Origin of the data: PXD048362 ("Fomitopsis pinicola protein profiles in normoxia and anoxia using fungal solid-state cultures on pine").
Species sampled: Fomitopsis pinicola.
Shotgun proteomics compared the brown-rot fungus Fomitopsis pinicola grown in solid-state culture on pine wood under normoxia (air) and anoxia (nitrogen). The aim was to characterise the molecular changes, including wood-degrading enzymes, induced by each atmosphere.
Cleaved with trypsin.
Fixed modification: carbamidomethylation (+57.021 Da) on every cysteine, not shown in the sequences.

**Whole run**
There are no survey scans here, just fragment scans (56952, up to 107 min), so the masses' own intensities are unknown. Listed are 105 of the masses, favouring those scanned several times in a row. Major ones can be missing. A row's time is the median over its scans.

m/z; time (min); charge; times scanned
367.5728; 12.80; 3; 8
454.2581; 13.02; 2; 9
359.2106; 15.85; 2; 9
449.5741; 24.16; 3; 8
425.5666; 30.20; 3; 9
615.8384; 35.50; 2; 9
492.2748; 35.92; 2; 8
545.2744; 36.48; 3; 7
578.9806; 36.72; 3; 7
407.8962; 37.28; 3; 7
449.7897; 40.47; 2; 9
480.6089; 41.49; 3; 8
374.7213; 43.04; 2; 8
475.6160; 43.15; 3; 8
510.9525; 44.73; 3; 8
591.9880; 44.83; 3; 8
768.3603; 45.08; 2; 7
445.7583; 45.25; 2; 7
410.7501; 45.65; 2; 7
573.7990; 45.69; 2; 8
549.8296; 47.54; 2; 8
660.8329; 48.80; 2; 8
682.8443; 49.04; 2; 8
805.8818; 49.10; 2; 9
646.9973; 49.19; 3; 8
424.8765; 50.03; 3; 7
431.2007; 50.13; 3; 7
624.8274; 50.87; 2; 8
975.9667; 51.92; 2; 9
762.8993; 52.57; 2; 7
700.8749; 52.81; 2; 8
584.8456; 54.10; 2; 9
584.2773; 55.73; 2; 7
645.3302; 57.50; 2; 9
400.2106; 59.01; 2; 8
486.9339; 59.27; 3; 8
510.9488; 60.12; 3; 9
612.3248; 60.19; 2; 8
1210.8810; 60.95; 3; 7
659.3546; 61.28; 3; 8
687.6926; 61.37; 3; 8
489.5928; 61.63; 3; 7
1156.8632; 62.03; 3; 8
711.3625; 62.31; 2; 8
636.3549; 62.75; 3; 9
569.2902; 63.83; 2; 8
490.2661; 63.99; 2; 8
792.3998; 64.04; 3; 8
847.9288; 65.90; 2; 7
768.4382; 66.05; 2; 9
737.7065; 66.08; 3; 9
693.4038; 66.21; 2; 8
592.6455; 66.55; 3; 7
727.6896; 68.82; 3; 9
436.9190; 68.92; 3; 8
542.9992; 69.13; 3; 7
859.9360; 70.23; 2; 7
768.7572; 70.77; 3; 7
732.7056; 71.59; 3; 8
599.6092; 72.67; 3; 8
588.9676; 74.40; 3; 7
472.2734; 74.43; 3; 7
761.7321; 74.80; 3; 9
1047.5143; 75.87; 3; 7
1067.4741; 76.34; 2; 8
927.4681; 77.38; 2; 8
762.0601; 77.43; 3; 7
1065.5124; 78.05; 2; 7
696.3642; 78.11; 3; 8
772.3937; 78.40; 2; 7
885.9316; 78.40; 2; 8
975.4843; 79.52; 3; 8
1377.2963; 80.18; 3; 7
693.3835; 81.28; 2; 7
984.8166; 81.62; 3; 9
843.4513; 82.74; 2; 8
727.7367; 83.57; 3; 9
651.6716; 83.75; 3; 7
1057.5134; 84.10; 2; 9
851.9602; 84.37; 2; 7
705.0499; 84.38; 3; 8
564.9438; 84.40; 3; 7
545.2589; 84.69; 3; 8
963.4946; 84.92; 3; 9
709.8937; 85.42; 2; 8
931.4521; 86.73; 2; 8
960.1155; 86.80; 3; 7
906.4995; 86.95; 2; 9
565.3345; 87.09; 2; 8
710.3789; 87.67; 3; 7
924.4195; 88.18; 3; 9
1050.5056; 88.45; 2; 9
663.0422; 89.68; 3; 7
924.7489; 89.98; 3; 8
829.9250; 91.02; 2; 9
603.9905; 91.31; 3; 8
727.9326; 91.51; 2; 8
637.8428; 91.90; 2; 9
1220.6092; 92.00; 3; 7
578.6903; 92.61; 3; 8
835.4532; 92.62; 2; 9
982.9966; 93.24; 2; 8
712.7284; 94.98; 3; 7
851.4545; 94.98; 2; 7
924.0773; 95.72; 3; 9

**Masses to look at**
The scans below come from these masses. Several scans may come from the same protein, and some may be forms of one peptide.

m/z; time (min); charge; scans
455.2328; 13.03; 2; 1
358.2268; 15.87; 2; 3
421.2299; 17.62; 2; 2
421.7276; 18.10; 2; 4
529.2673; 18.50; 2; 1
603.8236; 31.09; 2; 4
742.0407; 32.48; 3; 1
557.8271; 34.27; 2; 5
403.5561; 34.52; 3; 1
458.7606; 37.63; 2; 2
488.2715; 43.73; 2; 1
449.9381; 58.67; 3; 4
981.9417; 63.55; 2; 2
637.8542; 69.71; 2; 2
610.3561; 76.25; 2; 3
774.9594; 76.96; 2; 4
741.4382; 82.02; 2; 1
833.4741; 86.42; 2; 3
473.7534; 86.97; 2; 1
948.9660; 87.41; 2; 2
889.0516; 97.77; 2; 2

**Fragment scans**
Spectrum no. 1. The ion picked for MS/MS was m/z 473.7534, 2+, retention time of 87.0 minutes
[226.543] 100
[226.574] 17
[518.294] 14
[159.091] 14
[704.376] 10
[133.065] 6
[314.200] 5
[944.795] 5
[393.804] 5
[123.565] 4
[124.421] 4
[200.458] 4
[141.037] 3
Peptide call: (+42.01)-SLWTEIR [fairly confident]
Source protein: Derlin (FOMPIDRAFT_1129502, S8E0G9, Fomitopsis schrenkii)
Peaks accounted for: 518.294: y(4) | 159.091: Imm-W | 704.376: y(5)

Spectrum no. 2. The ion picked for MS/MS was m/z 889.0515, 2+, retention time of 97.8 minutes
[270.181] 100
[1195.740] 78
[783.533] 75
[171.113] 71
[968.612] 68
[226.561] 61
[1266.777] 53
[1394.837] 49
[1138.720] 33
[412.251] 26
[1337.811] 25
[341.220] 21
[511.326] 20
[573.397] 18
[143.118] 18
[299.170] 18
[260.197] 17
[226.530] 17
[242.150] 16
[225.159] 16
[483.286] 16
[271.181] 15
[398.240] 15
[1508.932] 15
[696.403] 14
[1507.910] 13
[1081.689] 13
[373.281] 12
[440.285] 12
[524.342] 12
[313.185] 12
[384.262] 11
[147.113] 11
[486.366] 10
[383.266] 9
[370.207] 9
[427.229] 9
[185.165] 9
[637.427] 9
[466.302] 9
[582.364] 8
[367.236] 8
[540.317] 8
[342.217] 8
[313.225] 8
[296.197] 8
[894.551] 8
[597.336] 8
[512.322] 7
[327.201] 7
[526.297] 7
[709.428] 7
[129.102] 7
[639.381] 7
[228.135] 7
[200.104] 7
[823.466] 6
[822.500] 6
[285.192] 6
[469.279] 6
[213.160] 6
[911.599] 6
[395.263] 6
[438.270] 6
Peptide call: AVVLGAAGGIGQPLSLLLK [confident]
Source protein: Malate dehydrogenase (FOMPIDRAFT_1024432, S8FKK1, Fomitopsis schrenkii)
Peaks accounted for: 270.181: b(3) | 1195.740: y(12) | 783.533: y(7) | 171.113: b(2) | 968.612: y(9) | 1266.777: y(13) | 1394.837: y(15) | 1138.720: y(11) | 1337.811: y(14) | 341.220: int. VLGA | 511.326: b(6) | 573.397: y(5) | 143.118: a(2) | 299.170: int. IGQ | 260.197: y(2) | 242.150: int. LGA | 696.403: b(9) | 1507.910: y(16) | 1081.689: y(10) | 373.281: y(3) | 440.285: b(5) | 524.342: int. PLSLL | 313.185: int. LGAA | 147.113: y(1) | 486.366: y(4) | 383.266: b(4) | 185.165: int. VL-CO | 637.427: int. PLSLLL | 582.364: b(7) | 129.102: y(1)-H2O | 639.381: b(8) | 228.135: int. GGI | 200.104: int. GAA | 213.160: int. VL | 911.599: y(8)

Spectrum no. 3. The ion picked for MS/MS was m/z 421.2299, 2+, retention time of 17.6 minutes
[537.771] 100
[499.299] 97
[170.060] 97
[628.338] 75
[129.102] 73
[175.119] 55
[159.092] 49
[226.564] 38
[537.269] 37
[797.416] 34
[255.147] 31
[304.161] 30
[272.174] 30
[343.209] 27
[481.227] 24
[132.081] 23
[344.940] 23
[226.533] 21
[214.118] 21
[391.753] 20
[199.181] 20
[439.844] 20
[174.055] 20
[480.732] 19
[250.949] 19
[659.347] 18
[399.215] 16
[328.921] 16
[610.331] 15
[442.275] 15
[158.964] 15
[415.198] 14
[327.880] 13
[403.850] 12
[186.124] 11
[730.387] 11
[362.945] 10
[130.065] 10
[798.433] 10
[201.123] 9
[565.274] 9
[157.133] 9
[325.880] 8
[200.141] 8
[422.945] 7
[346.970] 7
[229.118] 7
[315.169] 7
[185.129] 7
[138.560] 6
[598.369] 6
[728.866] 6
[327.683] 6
Peptide call: GGVEGVAPR [confident]
Source protein: Derlin (FOMPIDRAFT_1129502, S8E0G9, Fomitopsis schrenkii)
Peaks accounted for: 499.299: y(5) | 628.338: y(6) | 175.119: y(1) | 255.147: y(2)-NH3 | 272.174: y(2) | 343.209: y(3) | 214.118: b(3) | 610.331: y(6)-H2O | 442.275: y(4) | 186.124: a(3)

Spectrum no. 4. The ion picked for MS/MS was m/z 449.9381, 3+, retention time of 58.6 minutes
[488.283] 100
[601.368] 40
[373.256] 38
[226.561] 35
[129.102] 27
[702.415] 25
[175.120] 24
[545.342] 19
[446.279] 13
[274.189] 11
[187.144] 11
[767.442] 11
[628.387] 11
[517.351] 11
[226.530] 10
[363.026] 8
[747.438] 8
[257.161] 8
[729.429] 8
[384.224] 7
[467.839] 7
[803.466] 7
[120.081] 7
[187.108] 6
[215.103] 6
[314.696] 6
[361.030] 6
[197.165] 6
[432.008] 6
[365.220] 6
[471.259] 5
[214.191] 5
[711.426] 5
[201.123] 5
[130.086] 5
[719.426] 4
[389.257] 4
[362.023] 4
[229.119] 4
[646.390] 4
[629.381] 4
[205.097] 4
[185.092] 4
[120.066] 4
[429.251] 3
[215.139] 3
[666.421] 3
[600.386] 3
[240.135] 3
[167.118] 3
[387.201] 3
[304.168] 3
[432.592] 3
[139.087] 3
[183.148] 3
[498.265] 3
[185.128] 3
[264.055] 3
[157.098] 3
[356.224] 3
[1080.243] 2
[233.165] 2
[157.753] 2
Peptide call: KIFGVTTLDVVR [confident]
Source protein: Malate dehydrogenase (FOMPIDRAFT_1024432, S8FKK1, Fomitopsis schrenkii)
Peaks accounted for: 488.283: y(4) | 601.368: y(5) | 373.256: y(3) | 129.102: int. GV-CO | 702.415: y(6) | 175.120: y(1) | 545.342: b(5) | 446.279: b(4) | 274.189: y(2) | 187.144: int. TL-CO | 628.387: b(6)-H2O | 517.351: a(5) | 747.438: b(7) | 257.161: y(2)-NH3 | 729.429: b(7)-H2O | 803.466: y(7) | 120.081: Imm-F | 187.108: int. DV-CO | 215.103: int. DV | 314.696: b(6)-H2O++ | 365.220: b(7)-H2O++ | 471.259: y(4)-NH3 | 214.191: a(2) | 201.123: int. VT | 389.257: b(3) | 229.119: int. LD | 646.390: b(6) | 205.097: int. FG | 429.251: b(4)-NH3 | 215.139: int. TL | 304.168: int. FGV | 157.098: int. GV | 356.224: y(3)-NH3

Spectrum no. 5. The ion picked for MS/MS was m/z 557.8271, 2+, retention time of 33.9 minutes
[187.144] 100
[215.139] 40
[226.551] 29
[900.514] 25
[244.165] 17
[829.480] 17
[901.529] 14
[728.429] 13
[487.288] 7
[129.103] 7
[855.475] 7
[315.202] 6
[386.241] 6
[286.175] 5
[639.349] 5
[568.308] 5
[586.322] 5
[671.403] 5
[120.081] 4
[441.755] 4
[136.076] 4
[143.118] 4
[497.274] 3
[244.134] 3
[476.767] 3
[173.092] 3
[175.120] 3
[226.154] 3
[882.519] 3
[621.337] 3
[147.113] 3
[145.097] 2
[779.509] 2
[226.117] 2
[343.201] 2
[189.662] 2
Peptide call: TLATGIATAAPK [confident]
Source protein: Malate dehydrogenase (FOMPIDRAFT_1024432, S8FKK1, Fomitopsis schrenkii)
Peaks accounted for: 187.144: a(2) | 215.139: b(2) | 900.514: y(10) | 244.165: y(2) | 829.480: y(9) | 728.429: y(8) | 487.288: y(5) | 129.103: y(1)-H2O | 315.202: y(3) | 386.241: y(4) | 286.175: b(3) | 671.403: y(7) | 441.755: y(10)-H2O++ | 173.092: int. AT | 226.154: y(2)-H2O | 147.113: y(1) | 145.097: int. AT-CO

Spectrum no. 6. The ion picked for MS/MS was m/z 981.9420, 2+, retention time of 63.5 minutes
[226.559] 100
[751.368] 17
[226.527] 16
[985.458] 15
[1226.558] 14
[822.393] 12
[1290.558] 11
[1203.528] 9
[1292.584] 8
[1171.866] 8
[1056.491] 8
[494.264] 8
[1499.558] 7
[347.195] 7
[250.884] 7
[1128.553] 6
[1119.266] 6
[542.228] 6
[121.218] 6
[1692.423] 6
Peptide call: DGAGSATLSM(+15.99)AYAGAEFAEK [fairly confident]
Source protein: Malate dehydrogenase (FOMPIDRAFT_1024432, S8FKK1, Fomitopsis schrenkii)
Peaks accounted for: 751.368: y(7) | 985.458: y(9) | 1226.558: y(12)-CH4SO | 822.393: y(8) | 1290.558: y(12) | 1203.528: y(11) | 1056.491: y(10) | 494.264: y(4) | 347.195: y(3)

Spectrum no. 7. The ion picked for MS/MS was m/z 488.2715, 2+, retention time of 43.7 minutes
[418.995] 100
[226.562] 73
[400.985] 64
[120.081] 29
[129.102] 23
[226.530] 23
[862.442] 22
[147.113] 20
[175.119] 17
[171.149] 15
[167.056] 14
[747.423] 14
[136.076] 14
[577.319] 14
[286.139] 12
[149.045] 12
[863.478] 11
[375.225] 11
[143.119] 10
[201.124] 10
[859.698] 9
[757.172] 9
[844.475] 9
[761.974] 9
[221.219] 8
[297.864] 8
Peptide call: LDGLTTDLK [confident]
Source protein: MFS general substrate transporter (DAEQUDRAFT_707700, A0A165RMT2, Daedalea quercina)
Peaks accounted for: 129.102: y(1)-H2O | 862.442: y(8) | 147.113: y(1) | 747.423: y(7) | 577.319: y(5) | 286.139: b(3) | 375.225: y(3) | 201.124: a(2)

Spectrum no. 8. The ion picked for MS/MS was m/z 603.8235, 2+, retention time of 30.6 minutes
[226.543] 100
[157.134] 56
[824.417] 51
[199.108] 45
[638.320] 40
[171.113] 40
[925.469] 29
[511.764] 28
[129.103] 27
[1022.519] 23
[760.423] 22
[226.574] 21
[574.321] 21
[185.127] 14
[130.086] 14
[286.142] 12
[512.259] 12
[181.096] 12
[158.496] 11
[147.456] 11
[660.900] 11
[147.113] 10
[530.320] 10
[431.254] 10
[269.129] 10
Peptide call: ALPTSVSASM(+15.99)VK [fairly confident]
Source protein: D-xylose 1-dehydrogenase (NADP(+), D-xylono-1,5-lactone-forming) (DAEQUDRAFT_731198, A0A165MG21, Daedalea quercina)
Peaks accounted for: 157.134: a(2) | 824.417: y(8) | 199.108: int. PT | 638.320: y(6) | 171.113: int. PT-CO | 925.469: y(9) | 511.764: y(10)++ | 129.103: y(1)-H2O | 1022.519: y(10) | 760.423: y(8)-CH4SO | 574.321: y(6)-CH4SO | 185.127: b(2) | 130.086: y(1)-NH3 | 286.142: int. PTS | 181.096: int. PT-H2O | 147.113: y(1)

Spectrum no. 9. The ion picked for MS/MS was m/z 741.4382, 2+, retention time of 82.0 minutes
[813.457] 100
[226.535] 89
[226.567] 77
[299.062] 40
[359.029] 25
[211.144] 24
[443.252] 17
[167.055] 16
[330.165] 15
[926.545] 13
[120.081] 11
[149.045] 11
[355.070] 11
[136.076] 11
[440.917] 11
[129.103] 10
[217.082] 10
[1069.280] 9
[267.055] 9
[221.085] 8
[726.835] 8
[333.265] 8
Peptide call: ISLELIPQGSLVGR [tentative]
Source protein: Succinyl-CoA:3-ketoacid-coenzyme A transferase (FOMPIDRAFT_158855, S8ELX1, Fomitopsis schrenkii), if the peptide is right
Peaks accounted for: 813.457: y(8) | 443.252: b(4) | 330.165: int. SLE | 926.545: y(9)

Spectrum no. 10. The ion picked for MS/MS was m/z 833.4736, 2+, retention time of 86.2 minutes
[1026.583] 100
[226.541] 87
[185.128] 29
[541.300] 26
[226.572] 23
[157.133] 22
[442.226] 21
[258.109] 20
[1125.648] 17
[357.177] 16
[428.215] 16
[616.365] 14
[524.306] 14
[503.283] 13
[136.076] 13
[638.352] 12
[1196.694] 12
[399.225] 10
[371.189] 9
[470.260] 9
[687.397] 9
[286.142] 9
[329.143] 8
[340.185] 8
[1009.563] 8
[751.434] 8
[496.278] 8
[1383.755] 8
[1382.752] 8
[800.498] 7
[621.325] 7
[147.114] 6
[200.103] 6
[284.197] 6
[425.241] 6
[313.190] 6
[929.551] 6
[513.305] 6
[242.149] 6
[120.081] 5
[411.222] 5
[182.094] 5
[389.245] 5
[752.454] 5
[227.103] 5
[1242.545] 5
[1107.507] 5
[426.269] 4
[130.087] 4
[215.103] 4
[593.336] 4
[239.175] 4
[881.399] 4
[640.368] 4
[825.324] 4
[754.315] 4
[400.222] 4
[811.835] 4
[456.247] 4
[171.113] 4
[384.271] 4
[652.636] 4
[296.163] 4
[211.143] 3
Peptide call: ALVDAAVPELALNIEK [confident]
Source protein: Malate dehydrogenase (FOMPIDRAFT_1024432, S8FKK1, Fomitopsis schrenkii)
Peaks accounted for: 1026.583: y(9) | 185.128: b(2) | 541.300: b(6) | 157.133: a(2) | 258.109: int. DAA | 1125.648: y(10) | 357.177: int. NIE | 616.365: y(5) | 524.306: int. PELAL | 503.283: y(4) | 638.352: int. PELALN | 1196.694: y(11) | 399.225: b(4) | 470.260: b(5) | 687.397: y(6) | 286.142: int. VDA | 340.185: int. PEL | 1009.563: y(9)-NH3 | 1383.755: y(13) isotope | 1382.752: y(13) | 800.498: y(7) | 147.114: y(1) | 284.197: b(3) | 513.305: a(6) | 242.149: int. AAV | 411.222: int. PELA | 389.245: y(3) | 227.103: int. PE | 130.087: y(1)-NH3 | 215.103: int. VD | 640.368: b(7) | 171.113: int. AV

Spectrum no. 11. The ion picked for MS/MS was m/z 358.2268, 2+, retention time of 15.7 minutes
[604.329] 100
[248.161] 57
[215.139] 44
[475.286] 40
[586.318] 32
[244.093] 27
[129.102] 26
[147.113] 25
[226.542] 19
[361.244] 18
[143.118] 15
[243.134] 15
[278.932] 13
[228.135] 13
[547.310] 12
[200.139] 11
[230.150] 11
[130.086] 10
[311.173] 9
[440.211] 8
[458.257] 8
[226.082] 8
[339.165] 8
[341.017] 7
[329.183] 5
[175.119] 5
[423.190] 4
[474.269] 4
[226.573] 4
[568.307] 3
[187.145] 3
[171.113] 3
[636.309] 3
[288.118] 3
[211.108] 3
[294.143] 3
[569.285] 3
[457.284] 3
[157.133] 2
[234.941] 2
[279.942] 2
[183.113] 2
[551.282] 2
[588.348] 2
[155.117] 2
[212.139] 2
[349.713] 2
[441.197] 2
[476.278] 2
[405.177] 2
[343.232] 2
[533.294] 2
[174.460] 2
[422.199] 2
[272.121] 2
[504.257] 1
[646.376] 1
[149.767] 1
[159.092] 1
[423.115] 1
Peptide call: no reliable match

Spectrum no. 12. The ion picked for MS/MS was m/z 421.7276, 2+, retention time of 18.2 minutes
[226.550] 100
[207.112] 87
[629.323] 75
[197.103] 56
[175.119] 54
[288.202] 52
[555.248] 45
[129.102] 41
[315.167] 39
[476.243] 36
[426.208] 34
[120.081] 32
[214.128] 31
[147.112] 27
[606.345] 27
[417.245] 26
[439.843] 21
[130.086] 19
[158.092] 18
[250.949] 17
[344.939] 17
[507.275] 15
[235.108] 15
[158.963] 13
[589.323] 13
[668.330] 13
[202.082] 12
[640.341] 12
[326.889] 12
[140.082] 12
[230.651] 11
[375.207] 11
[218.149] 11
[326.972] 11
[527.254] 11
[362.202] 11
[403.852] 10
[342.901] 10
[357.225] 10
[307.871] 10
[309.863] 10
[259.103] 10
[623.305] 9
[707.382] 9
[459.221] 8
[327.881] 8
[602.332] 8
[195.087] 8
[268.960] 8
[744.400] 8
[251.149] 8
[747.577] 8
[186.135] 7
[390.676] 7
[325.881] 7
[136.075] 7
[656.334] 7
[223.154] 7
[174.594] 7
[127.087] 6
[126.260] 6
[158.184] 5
Peptide call: GRDPEIR [leaning]; alternatively GRPDEIR [doubtful]
Two adjacent residues could be the other way round.
Source protein: Uncharacterized protein (DAEQUDRAFT_724220, A0A165RXE3, Daedalea quercina), if the peptide is right
Fragments explained for the first candidate: 629.323: y(5) | 197.103: b(2)-NH3 | 175.119: y(1) | 288.202: y(2) | 555.248: b(5) | 315.167: y(5)++ | 426.208: b(4) | 214.128: b(2) | 417.245: y(3) | 158.092: y(1)-NH3 | 668.330: b(6) | 640.341: a(6) | 527.254: a(5) | 186.135: a(2)

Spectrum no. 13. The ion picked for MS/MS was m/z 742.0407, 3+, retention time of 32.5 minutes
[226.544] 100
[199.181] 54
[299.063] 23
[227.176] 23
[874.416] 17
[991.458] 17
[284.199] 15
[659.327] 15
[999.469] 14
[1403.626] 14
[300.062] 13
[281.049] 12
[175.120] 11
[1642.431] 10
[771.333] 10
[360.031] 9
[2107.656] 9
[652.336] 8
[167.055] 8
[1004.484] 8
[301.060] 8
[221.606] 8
Peptide call: LLGISTVHGNASAENTNNNAAR [fairly confident]
Source protein: Inosine/uridine-preferring nucleoside hydrolase (DAEQUDRAFT_108222, A0A165S376, Daedalea quercina)
Peaks accounted for: 199.181: a(2) | 227.176: b(2) | 874.416: y(8) | 284.199: b(3) | 659.327: y(6) | 999.469: y(20)++ | 1403.626: y(14) | 175.120: y(1)

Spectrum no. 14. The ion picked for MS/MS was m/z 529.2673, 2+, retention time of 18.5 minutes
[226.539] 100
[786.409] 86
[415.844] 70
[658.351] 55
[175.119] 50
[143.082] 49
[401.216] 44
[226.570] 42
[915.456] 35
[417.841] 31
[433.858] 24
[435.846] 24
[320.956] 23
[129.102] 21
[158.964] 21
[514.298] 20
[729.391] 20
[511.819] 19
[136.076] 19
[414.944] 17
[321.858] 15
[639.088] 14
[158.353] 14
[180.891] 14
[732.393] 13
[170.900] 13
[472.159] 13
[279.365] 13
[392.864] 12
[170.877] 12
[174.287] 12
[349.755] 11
Peptide call: AAEGAGSLPER [confident]
Source protein: Carrier domain-containing protein (FOMPIDRAFT_1169721, S8F6C6, Fomitopsis schrenkii)
Peaks accounted for: 786.409: y(8) | 658.351: y(6) | 175.119: y(1) | 143.082: b(2) | 401.216: y(3) | 915.456: y(9) | 514.298: y(4) | 729.391: y(7)

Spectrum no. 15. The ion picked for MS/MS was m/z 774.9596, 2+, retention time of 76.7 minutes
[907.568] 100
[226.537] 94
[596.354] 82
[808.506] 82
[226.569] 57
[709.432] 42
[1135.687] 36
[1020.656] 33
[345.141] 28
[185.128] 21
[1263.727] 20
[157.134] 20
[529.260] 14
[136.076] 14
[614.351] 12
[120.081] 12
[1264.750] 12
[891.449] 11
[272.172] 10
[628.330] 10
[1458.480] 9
Peptide call: ALTGADIVVIPAGVPR [confident]
Source protein: Malate dehydrogenase (FOMPIDRAFT_1024432, S8FKK1, Fomitopsis schrenkii)
Peaks accounted for: 907.568: y(9) | 596.354: y(6) | 808.506: y(8) | 709.432: y(7) | 1135.687: y(11) | 1020.656: y(10) | 345.141: int. TGAD | 185.128: b(2) | 1263.727: y(13) | 157.134: a(2) | 529.260: b(6) | 272.172: y(2)

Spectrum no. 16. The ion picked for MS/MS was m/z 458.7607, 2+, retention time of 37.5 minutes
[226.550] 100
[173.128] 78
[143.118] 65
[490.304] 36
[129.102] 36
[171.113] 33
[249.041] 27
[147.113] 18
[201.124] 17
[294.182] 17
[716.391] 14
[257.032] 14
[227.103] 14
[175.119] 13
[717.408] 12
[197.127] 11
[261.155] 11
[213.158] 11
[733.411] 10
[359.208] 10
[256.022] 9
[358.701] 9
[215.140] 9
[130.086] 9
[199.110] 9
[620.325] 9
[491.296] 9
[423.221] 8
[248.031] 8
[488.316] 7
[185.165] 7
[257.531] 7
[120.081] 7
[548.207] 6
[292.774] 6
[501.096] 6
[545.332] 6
Peptide call: TVPEPVFK [leaning]
Source protein: Mitochondrial import receptor subunit TOM20 (FOMPIDRAFT_1022232, S8EH97, Fomitopsis schrenkii), if the peptide is right
Peaks accounted for: 173.128: a(2) | 490.304: y(4) | 129.102: y(1)-H2O | 147.113: y(1) | 201.124: b(2) | 294.182: y(2) | 716.391: y(6) | 358.701: y(6)++ | 130.086: y(1)-NH3 | 423.221: int. VPEP | 120.081: Imm-F

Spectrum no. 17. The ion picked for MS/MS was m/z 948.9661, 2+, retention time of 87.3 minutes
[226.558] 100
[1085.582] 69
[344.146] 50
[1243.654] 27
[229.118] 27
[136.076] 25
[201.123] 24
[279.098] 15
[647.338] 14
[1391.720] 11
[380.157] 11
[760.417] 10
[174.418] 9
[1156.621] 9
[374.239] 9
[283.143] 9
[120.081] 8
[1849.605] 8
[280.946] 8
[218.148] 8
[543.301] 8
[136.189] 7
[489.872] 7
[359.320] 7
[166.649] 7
Peptide call: DIDYFSAPVELGTDGVAK [confident]
Source protein: Malate dehydrogenase (FOMPIDRAFT_1024432, S8FKK1, Fomitopsis schrenkii)
Peaks accounted for: 1085.582: y(11) | 344.146: b(3) | 1243.654: y(13) | 229.118: b(2) | 136.076: Imm-Y | 201.123: a(2) | 279.098: int. DY | 647.338: y(7) | 760.417: y(8) | 1156.621: y(12) | 374.239: y(4) | 120.081: Imm-F | 218.148: y(2) | 543.301: y(11)++

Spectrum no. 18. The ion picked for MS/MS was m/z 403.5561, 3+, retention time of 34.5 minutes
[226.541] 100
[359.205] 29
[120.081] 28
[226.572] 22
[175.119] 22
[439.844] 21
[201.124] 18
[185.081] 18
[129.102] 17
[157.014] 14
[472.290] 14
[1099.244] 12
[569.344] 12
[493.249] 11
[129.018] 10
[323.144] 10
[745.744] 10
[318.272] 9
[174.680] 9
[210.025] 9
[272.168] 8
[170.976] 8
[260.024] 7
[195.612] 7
Peptide call: ANHVAFPISPR [confident]
Source protein: Carrier domain-containing protein (FOMPIDRAFT_1169721, S8F6C6, Fomitopsis schrenkii)
Peaks accounted for: 359.205: y(3) | 120.081: Imm-F | 175.119: y(1) | 472.290: y(4) | 569.344: y(5) | 493.249: b(5) | 323.144: b(3) | 272.168: y(2)

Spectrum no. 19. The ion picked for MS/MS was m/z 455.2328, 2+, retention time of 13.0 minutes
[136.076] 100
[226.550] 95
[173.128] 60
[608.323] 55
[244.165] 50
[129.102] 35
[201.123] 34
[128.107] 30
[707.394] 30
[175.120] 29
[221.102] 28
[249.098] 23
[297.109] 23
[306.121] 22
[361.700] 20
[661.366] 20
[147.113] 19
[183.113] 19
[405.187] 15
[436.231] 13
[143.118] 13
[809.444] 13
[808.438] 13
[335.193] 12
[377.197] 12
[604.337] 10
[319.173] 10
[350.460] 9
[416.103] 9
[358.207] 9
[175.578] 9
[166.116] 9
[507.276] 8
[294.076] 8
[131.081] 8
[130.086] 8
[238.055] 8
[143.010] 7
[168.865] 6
Peptide call: (-17.03)-QHGVFNPK [confident]
Source protein: Malate dehydrogenase (FOMPIDRAFT_1024432, S8FKK1, Fomitopsis schrenkii)
Peaks accounted for: 244.165: y(2) | 129.102: y(1)-H2O | 221.102: a(2) | 249.098: b(2) | 306.121: b(3) | 661.366: y(6) | 147.113: y(1) | 405.187: b(4) | 358.207: y(3) | 130.086: y(1)-NH3

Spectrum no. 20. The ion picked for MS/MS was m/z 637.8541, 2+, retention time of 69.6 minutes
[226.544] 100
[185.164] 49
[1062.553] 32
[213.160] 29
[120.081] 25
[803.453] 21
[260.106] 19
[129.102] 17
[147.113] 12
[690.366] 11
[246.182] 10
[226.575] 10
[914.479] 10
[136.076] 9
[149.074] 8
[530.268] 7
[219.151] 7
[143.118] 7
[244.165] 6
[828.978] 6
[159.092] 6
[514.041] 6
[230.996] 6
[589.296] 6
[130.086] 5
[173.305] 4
Peptide call: IVMQLTDLDVK [confident]
Source protein: Mitochondrial import receptor subunit TOM20 (FOMPIDRAFT_1022232, S8EH97, Fomitopsis schrenkii)
Peaks accounted for: 185.164: a(2) | 1062.553: y(9) | 213.160: b(2) | 803.453: y(7) | 260.106: int. MQ | 129.102: y(1)-H2O | 147.113: y(1) | 690.366: y(6) | 246.182: y(2) | 914.479: y(8)-NH3 | 130.086: y(1)-NH3

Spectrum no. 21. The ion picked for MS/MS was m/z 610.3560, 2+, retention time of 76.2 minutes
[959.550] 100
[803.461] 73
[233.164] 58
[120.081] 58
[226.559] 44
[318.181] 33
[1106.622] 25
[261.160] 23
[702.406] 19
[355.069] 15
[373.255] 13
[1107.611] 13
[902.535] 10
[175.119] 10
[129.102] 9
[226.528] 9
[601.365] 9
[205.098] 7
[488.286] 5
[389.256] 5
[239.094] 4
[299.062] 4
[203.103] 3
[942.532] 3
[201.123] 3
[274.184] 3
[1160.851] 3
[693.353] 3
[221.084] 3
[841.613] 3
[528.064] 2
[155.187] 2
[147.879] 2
Against scan 4, this peptide measures about 128.10 Da lighter. The peaks in common include that scan's y(1), y(2), y(3), y(4), y(5), y(6) and y(7). Moved by the same mass: that scan's b(3) to 261.160 (b(2) here), b(4) to 318.181 (b(3) here).
Peptide call: IFGVTTLDVVR [confident]
Source protein: Malate dehydrogenase (FOMPIDRAFT_1024432, S8FKK1, Fomitopsis schrenkii)
Peaks accounted for: 959.550: y(9) | 803.461: y(7) | 233.164: a(2) | 120.081: Imm-F | 318.181: b(3) | 1106.622: y(10) | 261.160: b(2) | 702.406: y(6) | 373.255: y(3) | 902.535: y(8) | 175.119: y(1) | 601.365: y(5) | 205.098: int. FG | 488.286: y(4) | 203.103: int. TT | 942.532: y(9)-NH3 | 201.123: int. VT | 274.184: y(2)

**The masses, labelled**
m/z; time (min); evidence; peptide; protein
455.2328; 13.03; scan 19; (-17.03)-QHGVFNPK; Malate dehydrogenase (S8FKK1)
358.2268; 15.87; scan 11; unassigned; -
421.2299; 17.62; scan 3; GGVEGVAPR; Derlin (S8E0G9)
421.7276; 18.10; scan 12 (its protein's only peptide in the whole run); GRDPEIR (uncertain); Uncharacterized protein (A0A165RXE3), if the peptide is right (rests on one peptide)
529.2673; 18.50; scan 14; AAEGAGSLPER; Carrier domain-containing protein (S8F6C6)
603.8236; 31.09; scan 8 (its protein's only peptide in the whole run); ALPTSVSASM(+15.99)VK; D-xylose 1-dehydrogenase (NADP(+), D-xylono-1,5-lactone-forming) (A0A165MG21) (rests on one peptide)
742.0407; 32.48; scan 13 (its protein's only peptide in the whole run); LLGISTVHGNASAENTNNNAAR; Inosine/uridine-preferring nucleoside hydrolase (A0A165S376) (rests on one peptide)
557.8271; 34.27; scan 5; TLATGIATAAPK; Malate dehydrogenase (S8FKK1)
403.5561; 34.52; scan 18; ANHVAFPISPR; Carrier domain-containing protein (S8F6C6)
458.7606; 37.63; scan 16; TVPEPVFK (uncertain); Mitochondrial import receptor subunit TOM20 (S8EH97), if the peptide is right
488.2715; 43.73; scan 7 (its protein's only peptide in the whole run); LDGLTTDLK; MFS general substrate transporter (A0A165RMT2) (rests on one peptide)
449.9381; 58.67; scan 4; KIFGVTTLDVVR; Malate dehydrogenase (S8FKK1)
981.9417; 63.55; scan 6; DGAGSATLSM(+15.99)AYAGAEFAEK; Malate dehydrogenase (S8FKK1)
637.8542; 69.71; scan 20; IVMQLTDLDVK; Mitochondrial import receptor subunit TOM20 (S8EH97)
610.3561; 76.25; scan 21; IFGVTTLDVVR; Malate dehydrogenase (S8FKK1)
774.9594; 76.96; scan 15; ALTGADIVVIPAGVPR; Malate dehydrogenase (S8FKK1)
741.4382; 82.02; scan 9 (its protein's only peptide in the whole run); ISLELIPQGSLVGR (uncertain); Succinyl-CoA:3-ketoacid-coenzyme A transferase (S8ELX1), if the peptide is right (rests on one peptide)
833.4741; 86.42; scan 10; ALVDAAVPELALNIEK; Malate dehydrogenase (S8FKK1)
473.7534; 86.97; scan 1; (+42.01)-SLWTEIR; Derlin (S8E0G9)
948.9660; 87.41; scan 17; DIDYFSAPVELGTDGVAK; Malate dehydrogenase (S8FKK1)
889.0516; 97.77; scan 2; AVVLGAAGGIGQPLSLLLK; Malate dehydrogenase (S8FKK1)

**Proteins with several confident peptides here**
- Scans 1 and 3: 2 peptides of Derlin (FOMPIDRAFT_1129502, S8E0G9, Fomitopsis schrenkii). These scans cover residues 2-8 and 220-228 of its 250 residues.
- Scans 2, 4, 5, 6, 10, 15, 17, 19 and 21: 9 peptides of Malate dehydrogenase (FOMPIDRAFT_1024432, S8FKK1, Fomitopsis schrenkii). These scans cover residues 5-23, 68-83, 94-105, 128-147, 217-236, 272-289 and 302-317 of its 327 residues.
- Scans 14 and 18: 2 peptides of Carrier domain-containing protein (FOMPIDRAFT_1169721, S8F6C6, Fomitopsis schrenkii). These scans cover residues 114-124 and 745-755 of its 1094 residues.